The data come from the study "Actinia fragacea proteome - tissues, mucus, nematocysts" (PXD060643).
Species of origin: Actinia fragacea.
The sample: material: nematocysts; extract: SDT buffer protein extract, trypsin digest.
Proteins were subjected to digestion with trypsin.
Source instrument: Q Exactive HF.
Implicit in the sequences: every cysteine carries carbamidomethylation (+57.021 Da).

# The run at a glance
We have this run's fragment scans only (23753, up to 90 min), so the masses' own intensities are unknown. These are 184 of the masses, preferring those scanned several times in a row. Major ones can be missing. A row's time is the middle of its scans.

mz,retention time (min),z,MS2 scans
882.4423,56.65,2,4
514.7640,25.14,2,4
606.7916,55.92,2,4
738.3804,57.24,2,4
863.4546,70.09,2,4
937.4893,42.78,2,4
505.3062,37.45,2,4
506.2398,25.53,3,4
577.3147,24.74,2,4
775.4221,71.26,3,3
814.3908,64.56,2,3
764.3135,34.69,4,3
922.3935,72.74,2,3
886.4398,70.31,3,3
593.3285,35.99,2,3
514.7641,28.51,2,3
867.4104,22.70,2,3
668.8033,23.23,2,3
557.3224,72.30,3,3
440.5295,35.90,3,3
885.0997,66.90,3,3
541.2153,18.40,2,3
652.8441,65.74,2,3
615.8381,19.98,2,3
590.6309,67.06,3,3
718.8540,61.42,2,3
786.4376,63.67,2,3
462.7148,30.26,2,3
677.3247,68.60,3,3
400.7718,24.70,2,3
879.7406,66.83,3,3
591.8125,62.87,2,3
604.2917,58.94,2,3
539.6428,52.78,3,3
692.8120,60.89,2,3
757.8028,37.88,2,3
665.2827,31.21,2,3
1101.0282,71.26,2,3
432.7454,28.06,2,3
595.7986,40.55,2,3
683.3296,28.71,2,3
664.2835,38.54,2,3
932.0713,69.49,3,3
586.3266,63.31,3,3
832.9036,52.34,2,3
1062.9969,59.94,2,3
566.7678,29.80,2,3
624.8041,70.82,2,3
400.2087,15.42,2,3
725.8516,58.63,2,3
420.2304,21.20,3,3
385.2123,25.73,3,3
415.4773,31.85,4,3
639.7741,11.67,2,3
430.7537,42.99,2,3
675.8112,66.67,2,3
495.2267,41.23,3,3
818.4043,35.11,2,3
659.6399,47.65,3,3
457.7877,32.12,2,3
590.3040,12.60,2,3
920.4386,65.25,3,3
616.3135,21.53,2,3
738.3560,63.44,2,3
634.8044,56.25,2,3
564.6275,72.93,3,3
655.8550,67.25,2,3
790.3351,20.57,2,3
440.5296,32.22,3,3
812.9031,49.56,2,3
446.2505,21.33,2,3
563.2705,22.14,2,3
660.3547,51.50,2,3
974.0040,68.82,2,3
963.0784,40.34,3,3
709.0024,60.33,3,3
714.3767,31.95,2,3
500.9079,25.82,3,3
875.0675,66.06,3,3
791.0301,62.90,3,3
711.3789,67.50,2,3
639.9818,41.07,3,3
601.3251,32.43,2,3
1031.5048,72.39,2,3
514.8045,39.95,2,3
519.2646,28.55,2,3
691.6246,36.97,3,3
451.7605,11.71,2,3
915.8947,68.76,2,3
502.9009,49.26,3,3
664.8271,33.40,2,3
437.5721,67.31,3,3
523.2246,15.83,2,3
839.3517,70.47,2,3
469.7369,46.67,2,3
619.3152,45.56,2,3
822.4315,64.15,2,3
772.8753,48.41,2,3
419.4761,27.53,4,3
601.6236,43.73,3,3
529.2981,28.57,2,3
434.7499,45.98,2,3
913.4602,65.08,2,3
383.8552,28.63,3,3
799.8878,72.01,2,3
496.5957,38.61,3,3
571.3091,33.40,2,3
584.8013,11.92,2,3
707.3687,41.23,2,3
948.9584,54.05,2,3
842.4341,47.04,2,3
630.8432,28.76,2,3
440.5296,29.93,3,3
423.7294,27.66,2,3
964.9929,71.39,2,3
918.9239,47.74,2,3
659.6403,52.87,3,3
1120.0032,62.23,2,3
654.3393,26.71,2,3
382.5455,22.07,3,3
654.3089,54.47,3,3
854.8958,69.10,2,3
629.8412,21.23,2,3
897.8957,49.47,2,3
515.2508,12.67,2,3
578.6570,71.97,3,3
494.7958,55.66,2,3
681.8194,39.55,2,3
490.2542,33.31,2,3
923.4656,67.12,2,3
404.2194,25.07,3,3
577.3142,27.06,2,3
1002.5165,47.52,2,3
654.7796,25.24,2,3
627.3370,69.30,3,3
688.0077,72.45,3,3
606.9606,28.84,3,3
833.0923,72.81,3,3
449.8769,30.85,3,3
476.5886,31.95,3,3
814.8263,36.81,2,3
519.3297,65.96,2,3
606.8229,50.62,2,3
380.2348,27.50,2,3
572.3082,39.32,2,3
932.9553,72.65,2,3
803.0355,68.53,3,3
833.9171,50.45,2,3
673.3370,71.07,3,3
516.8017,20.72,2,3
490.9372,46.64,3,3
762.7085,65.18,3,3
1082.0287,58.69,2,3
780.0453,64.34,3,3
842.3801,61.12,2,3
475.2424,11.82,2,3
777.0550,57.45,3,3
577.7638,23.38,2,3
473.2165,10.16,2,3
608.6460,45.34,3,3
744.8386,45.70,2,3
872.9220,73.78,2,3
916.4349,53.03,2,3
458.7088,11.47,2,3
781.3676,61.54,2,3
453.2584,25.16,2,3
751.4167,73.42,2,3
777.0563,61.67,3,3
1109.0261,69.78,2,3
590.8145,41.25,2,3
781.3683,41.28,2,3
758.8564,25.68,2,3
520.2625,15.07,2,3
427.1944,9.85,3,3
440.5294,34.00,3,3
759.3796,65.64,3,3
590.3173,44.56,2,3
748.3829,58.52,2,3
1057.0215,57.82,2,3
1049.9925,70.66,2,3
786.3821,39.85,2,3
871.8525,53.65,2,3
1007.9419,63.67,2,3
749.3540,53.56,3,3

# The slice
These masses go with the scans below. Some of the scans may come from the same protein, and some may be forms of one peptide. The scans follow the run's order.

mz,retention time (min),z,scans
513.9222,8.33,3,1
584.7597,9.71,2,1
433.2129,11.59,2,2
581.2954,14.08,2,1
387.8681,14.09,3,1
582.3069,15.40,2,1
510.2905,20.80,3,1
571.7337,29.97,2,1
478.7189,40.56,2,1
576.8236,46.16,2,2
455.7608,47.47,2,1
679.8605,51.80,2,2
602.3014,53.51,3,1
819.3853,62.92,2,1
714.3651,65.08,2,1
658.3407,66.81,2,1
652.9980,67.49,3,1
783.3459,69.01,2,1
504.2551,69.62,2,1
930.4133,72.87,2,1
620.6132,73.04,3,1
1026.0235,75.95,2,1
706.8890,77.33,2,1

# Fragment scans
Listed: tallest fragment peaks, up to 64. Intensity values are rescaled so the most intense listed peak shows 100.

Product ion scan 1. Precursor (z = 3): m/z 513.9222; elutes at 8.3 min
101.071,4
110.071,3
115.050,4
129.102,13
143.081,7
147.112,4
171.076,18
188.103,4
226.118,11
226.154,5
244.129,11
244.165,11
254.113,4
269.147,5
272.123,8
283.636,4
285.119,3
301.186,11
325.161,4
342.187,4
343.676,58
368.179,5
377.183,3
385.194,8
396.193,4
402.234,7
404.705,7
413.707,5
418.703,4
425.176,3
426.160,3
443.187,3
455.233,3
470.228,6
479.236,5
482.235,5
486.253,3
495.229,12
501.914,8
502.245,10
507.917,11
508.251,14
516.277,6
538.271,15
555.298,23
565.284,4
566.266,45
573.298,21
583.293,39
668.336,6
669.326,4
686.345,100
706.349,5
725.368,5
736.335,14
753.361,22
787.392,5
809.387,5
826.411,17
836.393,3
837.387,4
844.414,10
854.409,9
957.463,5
Sequences that fit: unknown

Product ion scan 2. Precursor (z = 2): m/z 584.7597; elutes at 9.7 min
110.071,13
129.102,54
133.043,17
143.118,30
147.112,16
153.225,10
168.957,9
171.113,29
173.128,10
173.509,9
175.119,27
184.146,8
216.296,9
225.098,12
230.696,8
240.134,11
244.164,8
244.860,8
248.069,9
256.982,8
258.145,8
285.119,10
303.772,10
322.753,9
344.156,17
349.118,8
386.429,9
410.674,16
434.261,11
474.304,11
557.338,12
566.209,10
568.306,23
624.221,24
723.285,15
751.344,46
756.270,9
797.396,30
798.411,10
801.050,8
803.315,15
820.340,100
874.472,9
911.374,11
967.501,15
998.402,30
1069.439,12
Sequences that fit:
  VASCSDDTSVK (confidence 0.99)
Fragment ions:
mz,ion
129.102,y1-18
133.043,Imm-C(cam)
143.118,a2
147.112,y1
171.113,b2
240.134,b3-18
258.145,b3
434.261,y4
751.344,y7
911.374,y8
998.402,y9
1069.439,y10
Probable second peptide in the scan: NSM[+15.9949]PVCECR [z=2] - y1 175.119, b3 349.118, y4 624.221, y5 723.285, y6 820.340

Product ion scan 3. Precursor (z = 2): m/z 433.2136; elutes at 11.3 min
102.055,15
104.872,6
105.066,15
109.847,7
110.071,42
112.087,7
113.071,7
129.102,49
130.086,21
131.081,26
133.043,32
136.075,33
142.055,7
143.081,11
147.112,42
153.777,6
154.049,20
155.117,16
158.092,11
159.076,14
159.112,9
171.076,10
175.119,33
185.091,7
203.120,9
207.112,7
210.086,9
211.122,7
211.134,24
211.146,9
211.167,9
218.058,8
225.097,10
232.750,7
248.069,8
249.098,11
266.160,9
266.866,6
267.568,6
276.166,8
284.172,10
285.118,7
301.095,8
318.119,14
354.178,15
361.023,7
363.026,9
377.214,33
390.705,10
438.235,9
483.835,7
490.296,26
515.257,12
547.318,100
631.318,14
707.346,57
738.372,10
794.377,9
Sequences that fit: no peptide assigned

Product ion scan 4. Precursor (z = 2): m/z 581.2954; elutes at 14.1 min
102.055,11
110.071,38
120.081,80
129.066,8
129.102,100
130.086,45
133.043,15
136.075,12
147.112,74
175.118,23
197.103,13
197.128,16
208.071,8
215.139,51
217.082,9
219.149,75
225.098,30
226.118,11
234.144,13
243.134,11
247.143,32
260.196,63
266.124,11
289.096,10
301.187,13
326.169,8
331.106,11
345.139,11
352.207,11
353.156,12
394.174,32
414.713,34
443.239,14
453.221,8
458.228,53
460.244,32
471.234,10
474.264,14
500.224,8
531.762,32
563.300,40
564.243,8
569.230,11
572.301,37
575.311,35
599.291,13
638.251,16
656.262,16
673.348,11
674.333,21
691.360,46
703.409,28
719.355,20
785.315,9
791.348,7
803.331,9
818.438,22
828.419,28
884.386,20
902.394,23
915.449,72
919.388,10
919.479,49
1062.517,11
Sequences that fit:
  VFSHQSSELK (confidence 0.90)
Fragment ions:
mz,ion
102.055,Imm-E
110.071,Imm-H
120.081,Imm-F
129.102,y1-18
130.086,y1-17
147.112,y1
197.103,internal-SH-28
215.139,internal-EL-28
217.082,internal-SE
219.149,a2
225.098,internal-SH
243.134,internal-EL
247.143,b2
260.196,y2
266.124,internal-HQ
353.156,internal-SHQ
414.713,y7^2+
443.239,a4
453.221,b4-18
458.228,y8^2+
471.234,b4
500.224,internal-FSHQ
531.762,y9^2+
563.300,y5
599.291,b5
673.348,y6-18
674.333,y6-17
691.360,y6
828.419,y7
884.386,b8-18
902.394,b8
915.449,y8
1062.517,y9

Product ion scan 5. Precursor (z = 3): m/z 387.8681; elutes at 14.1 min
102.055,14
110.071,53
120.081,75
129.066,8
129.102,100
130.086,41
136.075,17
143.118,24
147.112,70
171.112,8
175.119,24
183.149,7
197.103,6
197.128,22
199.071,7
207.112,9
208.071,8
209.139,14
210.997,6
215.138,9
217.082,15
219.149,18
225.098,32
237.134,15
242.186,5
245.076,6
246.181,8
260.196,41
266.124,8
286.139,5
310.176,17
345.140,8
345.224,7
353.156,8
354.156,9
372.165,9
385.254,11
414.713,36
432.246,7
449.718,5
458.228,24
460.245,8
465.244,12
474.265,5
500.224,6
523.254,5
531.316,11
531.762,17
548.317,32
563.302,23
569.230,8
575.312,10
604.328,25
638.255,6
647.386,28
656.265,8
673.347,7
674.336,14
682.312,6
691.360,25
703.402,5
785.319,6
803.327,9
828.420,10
The same neutral mass as scan 4, at another charge and at about the same time. Shared peaks include scan 4's y1, y2, y5, y6, y7, y7^2+, y8^2+ and y9^2+.
Sequences that fit:
  VFSHQSSELK (confidence 0.99)
Fragment ions:
mz,ion
102.055,Imm-E
110.071,Imm-H
120.081,Imm-F
129.102,y1-18
130.086,y1-17
147.112,y1
197.103,internal-SH-28
199.071,internal-SE-18
217.082,internal-SE
219.149,a2
225.098,internal-SH
242.186,y2-18
260.196,y2
266.124,internal-HQ
353.156,internal-SHQ
354.156,internal-FSH-18
372.165,internal-FSH
414.713,y7^2+
449.718,y8-17^2+
458.228,y8^2+
500.224,internal-FSHQ
523.254,y9-17^2+
531.762,y9^2+
563.302,y5
673.347,y6-18
674.336,y6-17
691.360,y6
828.420,y7

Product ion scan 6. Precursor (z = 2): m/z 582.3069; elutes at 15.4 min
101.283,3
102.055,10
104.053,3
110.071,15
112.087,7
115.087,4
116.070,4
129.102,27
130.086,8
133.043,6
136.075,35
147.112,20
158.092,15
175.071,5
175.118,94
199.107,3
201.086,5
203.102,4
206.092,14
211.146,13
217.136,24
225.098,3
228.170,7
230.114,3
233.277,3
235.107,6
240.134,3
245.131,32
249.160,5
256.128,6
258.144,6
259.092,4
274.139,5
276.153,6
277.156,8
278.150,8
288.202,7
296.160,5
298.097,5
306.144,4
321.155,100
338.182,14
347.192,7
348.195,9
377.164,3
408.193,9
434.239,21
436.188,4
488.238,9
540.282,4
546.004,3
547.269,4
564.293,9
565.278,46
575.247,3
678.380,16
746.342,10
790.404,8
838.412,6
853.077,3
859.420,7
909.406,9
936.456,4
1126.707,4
Sequences that fit: not identified

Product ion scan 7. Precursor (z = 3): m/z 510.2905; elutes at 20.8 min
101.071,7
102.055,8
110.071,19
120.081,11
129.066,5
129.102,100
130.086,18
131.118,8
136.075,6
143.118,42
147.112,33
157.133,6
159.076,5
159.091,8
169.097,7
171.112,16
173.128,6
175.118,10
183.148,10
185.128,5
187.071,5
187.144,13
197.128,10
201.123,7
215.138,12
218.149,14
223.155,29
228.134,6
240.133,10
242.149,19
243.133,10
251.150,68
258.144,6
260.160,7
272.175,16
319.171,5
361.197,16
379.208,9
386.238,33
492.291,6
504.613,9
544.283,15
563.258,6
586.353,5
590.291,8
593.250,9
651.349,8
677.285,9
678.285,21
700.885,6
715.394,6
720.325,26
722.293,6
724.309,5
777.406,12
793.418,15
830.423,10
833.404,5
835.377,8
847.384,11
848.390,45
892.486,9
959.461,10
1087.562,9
Sequences that fit:
  KVTIKEDESLPAAK (confidence 0.99)
Fragment ions:
mz,ion
102.055,Imm-E
129.102,y1-18
130.086,y1-17
147.112,y1
201.123,y2-17
218.149,y2
240.133,internal-PAA
386.238,y4
504.613,parent-17^3+
544.283,y10^2+
586.353,y6
651.349,y12^2+
700.885,y13^2+
715.394,y7
830.423,y8
959.461,y9
1087.562,y10

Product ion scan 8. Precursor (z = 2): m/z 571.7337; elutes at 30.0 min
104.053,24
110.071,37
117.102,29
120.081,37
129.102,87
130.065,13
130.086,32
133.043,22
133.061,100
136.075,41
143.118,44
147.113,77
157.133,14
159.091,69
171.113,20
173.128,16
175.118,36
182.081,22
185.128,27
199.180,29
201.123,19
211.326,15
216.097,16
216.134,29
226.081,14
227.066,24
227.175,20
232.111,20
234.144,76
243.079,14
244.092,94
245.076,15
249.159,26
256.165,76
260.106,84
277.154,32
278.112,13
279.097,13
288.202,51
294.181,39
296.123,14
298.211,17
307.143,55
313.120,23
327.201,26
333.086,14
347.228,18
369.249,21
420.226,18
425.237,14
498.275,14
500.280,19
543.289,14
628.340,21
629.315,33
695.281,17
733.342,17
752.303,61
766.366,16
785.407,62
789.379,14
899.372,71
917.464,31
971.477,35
Sequences that fit:
  DQFGCDICK (confidence 0.99)
Fragment ions:
mz,ion
120.081,Imm-F
129.102,y1-18
130.086,y1-17
133.043,Imm-C(cam)
147.113,y1
216.097,a2
226.081,b2-18
227.066,b2-17
244.092,b2
307.143,y2
333.086,internal-GCD
420.226,y3
695.281,y5
752.303,y6
899.372,y7

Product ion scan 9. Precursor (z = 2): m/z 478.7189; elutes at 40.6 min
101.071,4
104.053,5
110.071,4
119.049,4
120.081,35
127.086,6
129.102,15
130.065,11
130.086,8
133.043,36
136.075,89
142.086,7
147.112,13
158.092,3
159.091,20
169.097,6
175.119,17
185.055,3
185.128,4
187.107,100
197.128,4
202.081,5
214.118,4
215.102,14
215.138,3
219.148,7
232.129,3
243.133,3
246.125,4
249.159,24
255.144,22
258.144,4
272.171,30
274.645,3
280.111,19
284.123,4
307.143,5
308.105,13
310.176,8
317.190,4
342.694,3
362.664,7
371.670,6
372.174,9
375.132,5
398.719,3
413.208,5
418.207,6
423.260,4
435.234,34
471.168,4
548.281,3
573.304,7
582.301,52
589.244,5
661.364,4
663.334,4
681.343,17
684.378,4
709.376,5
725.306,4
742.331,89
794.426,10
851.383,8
Sequences that fit:
  DVCFYPR (confidence 0.99)
Fragment ions:
mz,ion
120.081,Imm-F
133.043,Imm-C(cam)
136.075,Imm-Y
158.092,y1-17
175.119,y1
187.107,a2
215.102,b2
255.144,y2-17
272.171,y2
280.111,internal-CF-28
308.105,internal-CF
371.670,y5^2+
375.132,b3
418.207,y3-17
435.234,y3
471.168,internal-CFY
582.301,y4
725.306,y5-17
742.331,y5

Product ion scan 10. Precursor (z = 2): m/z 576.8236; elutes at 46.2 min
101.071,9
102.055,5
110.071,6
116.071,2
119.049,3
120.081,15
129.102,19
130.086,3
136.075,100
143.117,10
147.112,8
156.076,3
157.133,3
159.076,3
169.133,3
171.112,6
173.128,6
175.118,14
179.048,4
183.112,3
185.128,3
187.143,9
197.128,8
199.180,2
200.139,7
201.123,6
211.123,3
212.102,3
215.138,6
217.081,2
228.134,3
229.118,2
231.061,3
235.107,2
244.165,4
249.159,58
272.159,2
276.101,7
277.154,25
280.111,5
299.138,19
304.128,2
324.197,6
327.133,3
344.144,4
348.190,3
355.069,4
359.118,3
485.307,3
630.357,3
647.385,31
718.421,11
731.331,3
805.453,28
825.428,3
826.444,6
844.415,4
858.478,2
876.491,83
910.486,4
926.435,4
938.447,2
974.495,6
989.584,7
Sequences that fit: unknown

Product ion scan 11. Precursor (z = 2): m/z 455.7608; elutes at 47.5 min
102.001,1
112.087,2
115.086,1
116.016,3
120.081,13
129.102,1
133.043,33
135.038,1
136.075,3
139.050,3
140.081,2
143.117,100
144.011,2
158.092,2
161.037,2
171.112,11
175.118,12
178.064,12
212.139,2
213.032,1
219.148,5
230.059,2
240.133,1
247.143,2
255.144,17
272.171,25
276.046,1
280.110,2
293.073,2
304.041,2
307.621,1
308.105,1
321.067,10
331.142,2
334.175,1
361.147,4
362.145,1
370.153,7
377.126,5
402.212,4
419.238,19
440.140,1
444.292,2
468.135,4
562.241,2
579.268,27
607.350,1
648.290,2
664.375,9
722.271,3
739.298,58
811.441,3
Sequences that fit:
  VFGYLVGR (confidence 0.90)
Fragment ions:
mz,ion
112.087,Imm-R-17
120.081,Imm-F
136.075,Imm-Y
158.092,y1-17
175.118,y1
219.148,a2
247.143,b2
444.292,y4
607.350,y5
664.375,y6
811.441,y7

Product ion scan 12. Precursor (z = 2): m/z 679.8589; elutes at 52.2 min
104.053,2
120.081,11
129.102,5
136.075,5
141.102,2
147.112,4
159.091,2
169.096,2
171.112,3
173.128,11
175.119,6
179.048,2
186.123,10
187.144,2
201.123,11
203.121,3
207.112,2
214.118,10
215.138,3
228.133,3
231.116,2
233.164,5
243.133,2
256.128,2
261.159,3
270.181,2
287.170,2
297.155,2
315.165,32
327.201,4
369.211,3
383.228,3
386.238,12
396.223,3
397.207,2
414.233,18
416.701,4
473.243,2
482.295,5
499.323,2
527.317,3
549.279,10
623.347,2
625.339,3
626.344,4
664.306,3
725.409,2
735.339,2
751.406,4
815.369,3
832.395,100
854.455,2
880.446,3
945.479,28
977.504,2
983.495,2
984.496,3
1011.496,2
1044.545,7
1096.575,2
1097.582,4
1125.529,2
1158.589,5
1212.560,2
Sequences that fit:
  SLNVLPADCLTR (confidence 0.99)
Fragment ions:
mz,ion
141.102,internal-PA-28
169.096,internal-PA
173.128,a2
175.119,y1
186.123,internal-NV-28
187.144,internal-LT-28
201.123,b2
214.118,internal-NV
215.138,internal-LT
228.133,internal-LN
287.170,a3
297.155,b3-18
315.165,b3
327.201,internal-LNV
386.238,a4
396.223,b4-18
397.207,b4-17
414.233,b4
416.701,y7^2+
473.243,y8^2+
499.323,a5
527.317,b5
549.279,y4
664.306,y5
735.339,y6
815.369,y7-17
832.395,y7
945.479,y8
1044.545,y9
1158.589,y10
Probable second peptide in the scan: FSNMEQSLFTR [z=2] - y5 623.347, y6 751.406, y7 880.446, y8 1011.496, y9 1125.529, y10 1212.560

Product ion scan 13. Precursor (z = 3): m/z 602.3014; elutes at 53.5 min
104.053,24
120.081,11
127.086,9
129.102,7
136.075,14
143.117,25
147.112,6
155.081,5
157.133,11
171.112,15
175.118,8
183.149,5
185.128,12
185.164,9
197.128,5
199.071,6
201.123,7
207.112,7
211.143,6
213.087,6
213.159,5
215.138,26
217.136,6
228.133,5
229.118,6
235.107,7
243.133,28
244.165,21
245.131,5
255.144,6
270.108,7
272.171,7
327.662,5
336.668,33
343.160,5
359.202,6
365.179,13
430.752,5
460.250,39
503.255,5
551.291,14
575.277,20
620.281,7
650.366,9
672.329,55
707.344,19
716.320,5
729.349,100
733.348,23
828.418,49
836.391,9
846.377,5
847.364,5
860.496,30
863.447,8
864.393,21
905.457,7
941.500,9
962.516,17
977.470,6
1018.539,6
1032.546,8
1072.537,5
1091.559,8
Sequences that fit:
  YAAQEGIMIVGPDTSPR (confidence 0.99)
Fragment ions:
mz,ion
104.053,Imm-M
127.086,internal-GP-28
136.075,Imm-Y
143.117,internal-GI-28
155.081,internal-GP
171.112,internal-GI
175.118,y1
185.164,internal-IV-28
207.112,a2
213.087,internal-PD
213.159,internal-IV
217.136,internal-IM-28
235.107,b2
245.131,internal-IM
255.144,y2-17
270.108,internal-GPD
272.171,y2
327.662,y6-18^2+
336.668,y6^2+
359.202,y3
365.179,y7^2+
460.250,y4
575.277,y5
672.329,y6
716.320,b7-17
729.349,y7
733.348,b7
828.418,y8
836.391,a8
846.377,b8-18
847.364,b8-17
864.393,b8
941.500,y9
977.470,b9
1072.537,y10

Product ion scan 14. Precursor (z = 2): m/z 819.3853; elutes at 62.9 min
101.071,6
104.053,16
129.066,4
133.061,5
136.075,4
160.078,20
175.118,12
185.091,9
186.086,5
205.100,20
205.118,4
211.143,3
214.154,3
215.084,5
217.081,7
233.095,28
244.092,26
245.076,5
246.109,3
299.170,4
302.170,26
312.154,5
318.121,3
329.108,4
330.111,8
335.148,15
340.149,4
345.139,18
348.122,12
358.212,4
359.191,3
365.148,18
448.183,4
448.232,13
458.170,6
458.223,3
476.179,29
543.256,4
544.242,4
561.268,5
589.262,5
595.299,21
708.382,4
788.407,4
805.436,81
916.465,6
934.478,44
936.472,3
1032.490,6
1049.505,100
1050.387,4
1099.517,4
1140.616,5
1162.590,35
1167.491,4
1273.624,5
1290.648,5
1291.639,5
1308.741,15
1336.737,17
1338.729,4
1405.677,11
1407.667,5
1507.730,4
Sequences that fit:
  MTDQIN[+0.9840]EPIFLCR (confidence 0.99)
Fragment ions:
mz,ion
101.071,Imm-Q
104.053,Imm-M
175.118,y1
205.100,a2
211.143,internal-PI
215.084,b2-18
217.081,internal-TD
233.095,b2
244.092,internal-DQ
245.076,internal-N[+0.9840]E
318.121,y2-17
330.111,b3-18
335.148,y2
345.139,internal-TDQ
348.122,b3
358.212,internal-PIF
448.183,a4
448.232,y3
458.170,b4-18
458.223,internal-TDQI
476.179,b4
561.268,a5
589.262,b5
595.299,y4
708.382,y5
788.407,y6-17
805.436,y6
916.465,y7-18
934.478,y7
1049.505,y8
1162.590,y9
1273.624,y10-17
1290.648,y10
1405.677,y11

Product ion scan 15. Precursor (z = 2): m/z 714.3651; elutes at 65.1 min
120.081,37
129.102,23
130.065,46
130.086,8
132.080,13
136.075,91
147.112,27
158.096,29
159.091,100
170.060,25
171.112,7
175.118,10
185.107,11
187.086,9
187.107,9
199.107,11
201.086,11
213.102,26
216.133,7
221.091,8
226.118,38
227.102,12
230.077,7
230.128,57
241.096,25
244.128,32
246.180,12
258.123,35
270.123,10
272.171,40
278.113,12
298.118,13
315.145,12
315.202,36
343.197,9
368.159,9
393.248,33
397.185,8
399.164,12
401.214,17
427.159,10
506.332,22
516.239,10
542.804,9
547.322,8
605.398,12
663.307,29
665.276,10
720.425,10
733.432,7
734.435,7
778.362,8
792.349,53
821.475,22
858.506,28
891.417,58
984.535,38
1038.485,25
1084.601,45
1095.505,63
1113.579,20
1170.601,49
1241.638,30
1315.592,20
Sequences that fit:
  WAGEYTDVIFVK (confidence 0.99)
Fragment ions:
mz,ion
120.081,Imm-F
129.102,y1-18
130.086,y1-17
136.075,Imm-Y
147.112,y1
159.091,Imm-W
230.128,a2
246.180,y2
258.123,b2
315.145,b3
393.248,y3
506.332,y4
605.398,y5
720.425,y6
821.475,y7
984.535,y8
1113.579,y9
1170.601,y10
1241.638,y11
Probable second peptide in the scan: LGYGFVEFDEPR [z=2] - b2 171.112, y1 175.118, y2 272.171, y3 401.214, y4 516.239, y5 663.307, y6 792.349, y7 891.417, y8 1038.485, y9 1095.505, y11 1315.592

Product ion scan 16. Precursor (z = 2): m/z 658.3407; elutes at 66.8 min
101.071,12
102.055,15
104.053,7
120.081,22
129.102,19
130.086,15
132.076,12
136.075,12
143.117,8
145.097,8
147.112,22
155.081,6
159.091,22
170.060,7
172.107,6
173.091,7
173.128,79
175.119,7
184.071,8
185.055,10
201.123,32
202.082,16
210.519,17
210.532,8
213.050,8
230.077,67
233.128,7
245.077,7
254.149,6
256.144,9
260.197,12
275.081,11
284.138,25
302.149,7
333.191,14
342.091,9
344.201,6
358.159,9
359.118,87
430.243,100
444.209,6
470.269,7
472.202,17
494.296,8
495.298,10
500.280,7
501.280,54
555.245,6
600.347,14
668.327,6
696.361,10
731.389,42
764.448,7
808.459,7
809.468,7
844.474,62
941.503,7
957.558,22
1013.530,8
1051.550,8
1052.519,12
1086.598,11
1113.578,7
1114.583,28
Sequences that fit:
  NDEILMVAPWK (confidence 0.99)
Fragment ions:
mz,ion
102.055,Imm-E
104.053,Imm-M
129.102,y1-18
130.086,y1-17
147.112,y1
159.091,Imm-W
202.082,a2
213.050,b2-17
230.077,b2
245.077,internal-DE
256.144,internal-PW-28
284.138,internal-PW
333.191,y2
342.091,b3-17
344.201,internal-LMV
358.159,internal-DEI
359.118,b3
430.243,y3
444.209,a4
472.202,b4
501.280,y4
600.347,y5
731.389,y6
844.474,y7
957.558,y8
1086.598,y9

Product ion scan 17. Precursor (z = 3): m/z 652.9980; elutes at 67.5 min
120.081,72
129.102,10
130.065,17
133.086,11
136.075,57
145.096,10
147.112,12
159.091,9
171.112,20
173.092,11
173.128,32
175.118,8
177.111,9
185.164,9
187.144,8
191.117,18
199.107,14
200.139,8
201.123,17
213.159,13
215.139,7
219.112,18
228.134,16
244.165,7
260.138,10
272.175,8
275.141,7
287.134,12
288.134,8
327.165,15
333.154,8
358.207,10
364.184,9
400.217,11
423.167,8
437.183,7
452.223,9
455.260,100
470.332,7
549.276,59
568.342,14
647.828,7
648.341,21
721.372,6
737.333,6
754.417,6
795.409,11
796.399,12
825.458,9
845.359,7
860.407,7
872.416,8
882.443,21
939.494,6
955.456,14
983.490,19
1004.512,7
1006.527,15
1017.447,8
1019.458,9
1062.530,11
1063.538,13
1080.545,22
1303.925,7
Sequences that fit:
  TANILSNYPTSFVPNYR (confidence 0.99)
Fragment ions:
mz,ion
120.081,Imm-F
136.075,Imm-Y
145.096,a2
173.092,b2
175.118,y1
275.141,y4^2+
287.134,b3
400.217,b4
452.223,y3
549.276,y4
648.341,y5
795.409,y6
860.407,b8-17
882.443,y7
983.490,y8
1062.530,y9-18
1063.538,y9-18 isotope
1080.545,y9
Probable second peptide in the scan: FAFNAWIPPNK [z=2] - y1 147.112, b2 219.112, y3 358.207, y4 455.260, y5 568.342, b6 737.333, y6 754.417, y7 825.458, y8 939.494

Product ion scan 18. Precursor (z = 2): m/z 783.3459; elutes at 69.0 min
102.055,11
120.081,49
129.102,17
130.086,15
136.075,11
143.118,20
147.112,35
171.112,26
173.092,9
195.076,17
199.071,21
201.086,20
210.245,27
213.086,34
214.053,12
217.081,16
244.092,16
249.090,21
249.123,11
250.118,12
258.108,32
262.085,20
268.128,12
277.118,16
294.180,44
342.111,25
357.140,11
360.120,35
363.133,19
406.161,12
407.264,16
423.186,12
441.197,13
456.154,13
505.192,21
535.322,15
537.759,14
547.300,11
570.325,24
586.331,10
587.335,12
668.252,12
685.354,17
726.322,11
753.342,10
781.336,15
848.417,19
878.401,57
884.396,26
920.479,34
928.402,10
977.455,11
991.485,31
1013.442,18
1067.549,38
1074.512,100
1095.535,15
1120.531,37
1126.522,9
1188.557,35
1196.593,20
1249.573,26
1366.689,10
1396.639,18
Sequences that fit:
  [+42.0106]-STM[+15.9949]NPEYDYLFK (confidence 0.99)
Fragment ions:
mz,ion
102.055,a1
120.081,Imm-F
129.102,y1-18
130.086,y1-17
136.075,Imm-Y
147.112,y1
213.086,b2-18
294.180,y2
360.120,b3-18
363.133,internal-TM[+15.9949]N
407.264,y3
505.192,internal-PEYD
537.759,y8^2+
570.325,y4
668.252,internal-PEYDY
685.354,y5
781.336,internal-PEYDYL
848.417,y6
977.455,y7
1074.512,y8
1188.557,y9
Probable second peptide in the scan: AEGLEFGNDVFQIK [z=2] - b2 201.086, b3 258.108, y4 535.322, y8 920.479, y9 1067.549, y10 1196.593, y12 1366.689

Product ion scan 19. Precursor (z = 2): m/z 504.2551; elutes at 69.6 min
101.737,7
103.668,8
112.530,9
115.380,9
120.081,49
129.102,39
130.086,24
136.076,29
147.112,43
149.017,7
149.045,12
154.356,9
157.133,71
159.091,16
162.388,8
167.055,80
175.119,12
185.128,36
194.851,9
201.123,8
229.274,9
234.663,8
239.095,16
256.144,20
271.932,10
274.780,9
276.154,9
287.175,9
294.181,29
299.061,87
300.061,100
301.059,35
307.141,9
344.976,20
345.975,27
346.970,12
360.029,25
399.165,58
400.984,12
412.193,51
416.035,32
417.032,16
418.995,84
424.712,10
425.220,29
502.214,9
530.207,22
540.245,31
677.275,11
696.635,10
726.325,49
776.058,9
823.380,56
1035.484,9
Sequences that fit:
  IAPWDMFK (confidence 0.99)
Fragment ions:
mz,ion
120.081,Imm-F
129.102,y1-18
130.086,y1-17
147.112,y1
157.133,a2
159.091,Imm-W
185.128,b2
294.181,y2
399.165,internal-PWD
412.193,y6^2+
425.220,y3
530.207,internal-PWDM
540.245,y4
677.275,internal-PWDMF
726.325,y5
823.380,y6

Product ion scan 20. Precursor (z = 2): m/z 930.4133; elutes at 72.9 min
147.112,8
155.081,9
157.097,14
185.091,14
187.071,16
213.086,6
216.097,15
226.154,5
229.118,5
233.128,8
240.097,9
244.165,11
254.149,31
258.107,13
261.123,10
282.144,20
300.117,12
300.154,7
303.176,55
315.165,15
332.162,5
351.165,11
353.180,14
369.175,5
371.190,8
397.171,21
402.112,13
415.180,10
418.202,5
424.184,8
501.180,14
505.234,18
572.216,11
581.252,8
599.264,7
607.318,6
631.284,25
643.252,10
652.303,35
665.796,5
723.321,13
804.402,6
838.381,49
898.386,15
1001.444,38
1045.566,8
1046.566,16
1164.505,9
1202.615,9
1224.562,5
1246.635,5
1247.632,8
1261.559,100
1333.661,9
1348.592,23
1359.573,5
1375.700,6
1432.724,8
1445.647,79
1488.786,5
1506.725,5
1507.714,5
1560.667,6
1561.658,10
Sequences that fit:
  EGIDPSPYYWFSDQR (confidence 0.99)
Fragment ions:
mz,ion
157.097,internal-PS-28
185.091,internal-PS
187.071,b2
213.086,internal-DP
229.118,internal-ID
233.128,internal-PY-28
261.123,internal-PY
282.144,b3-18
300.117,internal-DPS
300.154,b3
303.176,y2
397.171,b4-18
415.180,b4
418.202,y3
424.184,internal-PYY
505.234,y4
581.252,b6-18
599.264,b6
631.284,y9^2+
652.303,y5
665.796,y10-18^2+
723.321,y11^2+
838.381,y6
1001.444,y7
1164.505,y8
1261.559,y9
1348.592,y10
1445.647,y11
1560.667,y12
1561.658,y12 isotope

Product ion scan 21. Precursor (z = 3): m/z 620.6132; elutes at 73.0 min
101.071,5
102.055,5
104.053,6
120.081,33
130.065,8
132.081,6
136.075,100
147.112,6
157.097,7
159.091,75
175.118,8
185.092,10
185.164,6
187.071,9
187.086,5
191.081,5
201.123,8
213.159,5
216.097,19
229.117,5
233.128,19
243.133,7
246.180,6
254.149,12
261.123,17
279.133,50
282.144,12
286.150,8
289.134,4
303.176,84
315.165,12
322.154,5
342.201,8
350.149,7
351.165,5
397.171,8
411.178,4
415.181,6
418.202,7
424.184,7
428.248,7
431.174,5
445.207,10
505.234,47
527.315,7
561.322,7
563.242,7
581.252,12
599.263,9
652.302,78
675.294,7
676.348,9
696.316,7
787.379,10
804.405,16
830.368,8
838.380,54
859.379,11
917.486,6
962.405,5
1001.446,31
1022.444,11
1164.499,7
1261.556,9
The same neutral mass as scan 20, at another charge and at about the same time. Recurring here: scan 20's y2, y3, y4, y5, y6, y7, y8 and y9.
Sequences that fit:
  EGIDPSPYYWFSDQR (confidence 0.99)
Fragment ions:
mz,ion
101.071,Imm-Q
102.055,a1
120.081,Imm-F
136.075,Imm-Y
157.097,internal-PS-28
159.091,Imm-W
175.118,y1
185.092,internal-PS
187.071,b2
201.123,internal-ID-28
229.117,internal-ID
233.128,internal-PY-28
261.123,internal-PY
282.144,b3-18
286.150,y2-17
303.176,y2
322.154,internal-YW-28
350.149,internal-YW
397.171,b4-18
411.178,y6-17^2+
415.181,b4
418.202,y3
424.184,internal-PYY
445.207,internal-PSPY
505.234,y4
581.252,b6-18
599.263,b6
652.302,y5
696.316,b7
838.380,y6
859.379,b8
1001.446,y7
1022.444,b9
1164.499,y8
1261.556,y9

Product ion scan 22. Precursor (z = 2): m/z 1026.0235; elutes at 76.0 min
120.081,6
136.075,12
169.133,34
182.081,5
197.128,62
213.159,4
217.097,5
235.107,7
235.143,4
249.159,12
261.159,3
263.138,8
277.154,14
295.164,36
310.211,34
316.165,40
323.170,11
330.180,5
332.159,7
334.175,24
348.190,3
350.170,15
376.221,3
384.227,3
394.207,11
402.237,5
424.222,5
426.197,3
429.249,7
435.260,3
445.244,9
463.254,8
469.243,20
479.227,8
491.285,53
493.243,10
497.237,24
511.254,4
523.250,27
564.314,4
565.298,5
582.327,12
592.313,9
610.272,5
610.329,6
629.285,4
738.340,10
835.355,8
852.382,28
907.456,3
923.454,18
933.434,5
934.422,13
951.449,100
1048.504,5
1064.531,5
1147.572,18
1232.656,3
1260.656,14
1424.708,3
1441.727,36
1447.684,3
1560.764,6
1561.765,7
Sequences that fit:
  FSVYIPPQAESQNVPVLY (confidence 0.90)
Fragment ions:
mz,ion
120.081,Imm-F
136.075,Imm-Y
182.081,y1
217.097,b2-18
235.107,b2
277.154,y2-18
295.164,y2
310.211,internal-PVL
316.165,b3-18
323.170,internal-PPQ
332.159,internal-SVY-18
334.175,b3
350.170,internal-SVY
376.221,y3-18
394.207,internal-PPQA
426.197,internal-PQAE
463.254,internal-SVYI
469.243,a4
479.227,b4-18
491.285,y4
497.237,b4
523.250,internal-PPQAE
592.313,b5-18
1424.708,y13-17
1441.727,y13
1560.764,b14
1561.765,b14 isotope

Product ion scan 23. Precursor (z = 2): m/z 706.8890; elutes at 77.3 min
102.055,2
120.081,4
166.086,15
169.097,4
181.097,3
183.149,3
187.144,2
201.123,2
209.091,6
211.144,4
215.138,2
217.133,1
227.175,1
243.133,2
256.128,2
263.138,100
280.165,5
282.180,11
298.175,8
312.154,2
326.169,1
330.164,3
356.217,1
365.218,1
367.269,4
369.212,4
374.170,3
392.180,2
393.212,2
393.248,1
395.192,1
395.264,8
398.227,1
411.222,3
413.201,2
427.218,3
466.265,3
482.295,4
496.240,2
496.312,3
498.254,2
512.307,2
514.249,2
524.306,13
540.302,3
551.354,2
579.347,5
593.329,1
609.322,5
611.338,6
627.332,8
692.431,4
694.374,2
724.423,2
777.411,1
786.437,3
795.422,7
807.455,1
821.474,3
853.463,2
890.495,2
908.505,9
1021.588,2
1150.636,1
Sequences that fit: no confident match

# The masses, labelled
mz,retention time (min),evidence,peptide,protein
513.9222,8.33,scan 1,unknown,-
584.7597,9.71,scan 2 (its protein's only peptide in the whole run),VASCSDDTSVK,Apoptotic protease-activating factor 1-like (A0A6P8J4I8) (rests on one peptide)
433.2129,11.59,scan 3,unknown,-
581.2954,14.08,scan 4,VFSHQSSELK,S-formylglutathione hydrolase (A0A6P8IPS6)
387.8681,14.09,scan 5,VFSHQSSELK,S-formylglutathione hydrolase (A0A6P8IPS6)
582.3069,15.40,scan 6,unknown,-
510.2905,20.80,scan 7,KVTIKEDESLPAAK,"Asparagine--tRNA ligase, cytoplasmic (A0A6P8HQ84)"
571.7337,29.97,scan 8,DQFGCDICK,Uncharacterized protein LOC116299336 (A0A6P8I9C2)
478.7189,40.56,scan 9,DVCFYPR,"Asparagine--tRNA ligase, cytoplasmic (A0A6P8HQ84)"
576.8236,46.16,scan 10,unknown,-
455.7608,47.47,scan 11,VFGYLVGR,Voltage-dependent calcium channel subunit alpha-2/delta-3-like isoform X1 (A0A6P8JAI6)
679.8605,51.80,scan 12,SLNVLPADCLTR,"Cysteine--tRNA ligase, cytoplasmic (A0A6P8HY84)"
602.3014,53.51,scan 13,YAAQEGIMIVGPDTSPR,S-formylglutathione hydrolase (A0A6P8IPS6)
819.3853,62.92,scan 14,MTDQIN[+0.9840]EPIFLCR,"Asparagine--tRNA ligase, cytoplasmic (A0A6P8HQ84)"
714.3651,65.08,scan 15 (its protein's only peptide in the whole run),WAGEYTDVIFVK,Thioredoxin (A0A6P8IM54) (rests on one peptide)
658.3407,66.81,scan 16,NDEILMVAPWK,Voltage-dependent calcium channel subunit alpha-2/delta-3-like isoform X1 (A0A6P8JAI6)
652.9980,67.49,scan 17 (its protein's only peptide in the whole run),TANILSNYPTSFVPNYR,Uncharacterized protein LOC116303048 (A0A6P8IPR3) (rests on one peptide)
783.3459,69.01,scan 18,[+42.0106]-STM[+15.9949]NPEYDYLFK,Ras-related protein Rab-1A (A0A6P8ILU8)
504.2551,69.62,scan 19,IAPWDMFK,"Cysteine--tRNA ligase, cytoplasmic (A0A6P8HY84)"
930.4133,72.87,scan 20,EGIDPSPYYWFSDQR,"Asparagine--tRNA ligase, cytoplasmic (A0A6P8HQ84)"
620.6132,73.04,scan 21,EGIDPSPYYWFSDQR,"Asparagine--tRNA ligase, cytoplasmic (A0A6P8HQ84)"
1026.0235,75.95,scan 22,FSVYIPPQAESQNVPVLY,S-formylglutathione hydrolase (A0A6P8IPS6)
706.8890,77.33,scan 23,unknown,-

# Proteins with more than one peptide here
- Scans 4, 5, 13 and 22: 3 peptides of S-formylglutathione hydrolase (LOC116303122, A0A6P8IPS6, Actinia tenebrosa). These scans cover residues 18-27, 32-49 and 70-86 of its 281 residues.
- Scans 7, 9, 14, 20 and 21: 4 peptides of Asparagine--tRNA ligase, cytoplasmic (LOC116293898, A0A6P8HQ84, Actinia tenebrosa). These scans cover residues 163-176, 490-502, 555-569 and 598-604 of its 611 residues.
- Scans 11 and 16: 2 peptides of Voltage-dependent calcium channel subunit alpha-2/delta-3-like isoform X1 (LOC116307683, A0A6P8JAI6, Actinia tenebrosa). These scans cover residues 390-397 and 649-659 of its 1079 residues.
- Scans 12 and 19: 2 peptides of Cysteine--tRNA ligase, cytoplasmic (LOC116294167, A0A6P8HY84, Actinia tenebrosa). These scans cover residues 257-268 and 711-718 of its 779 residues.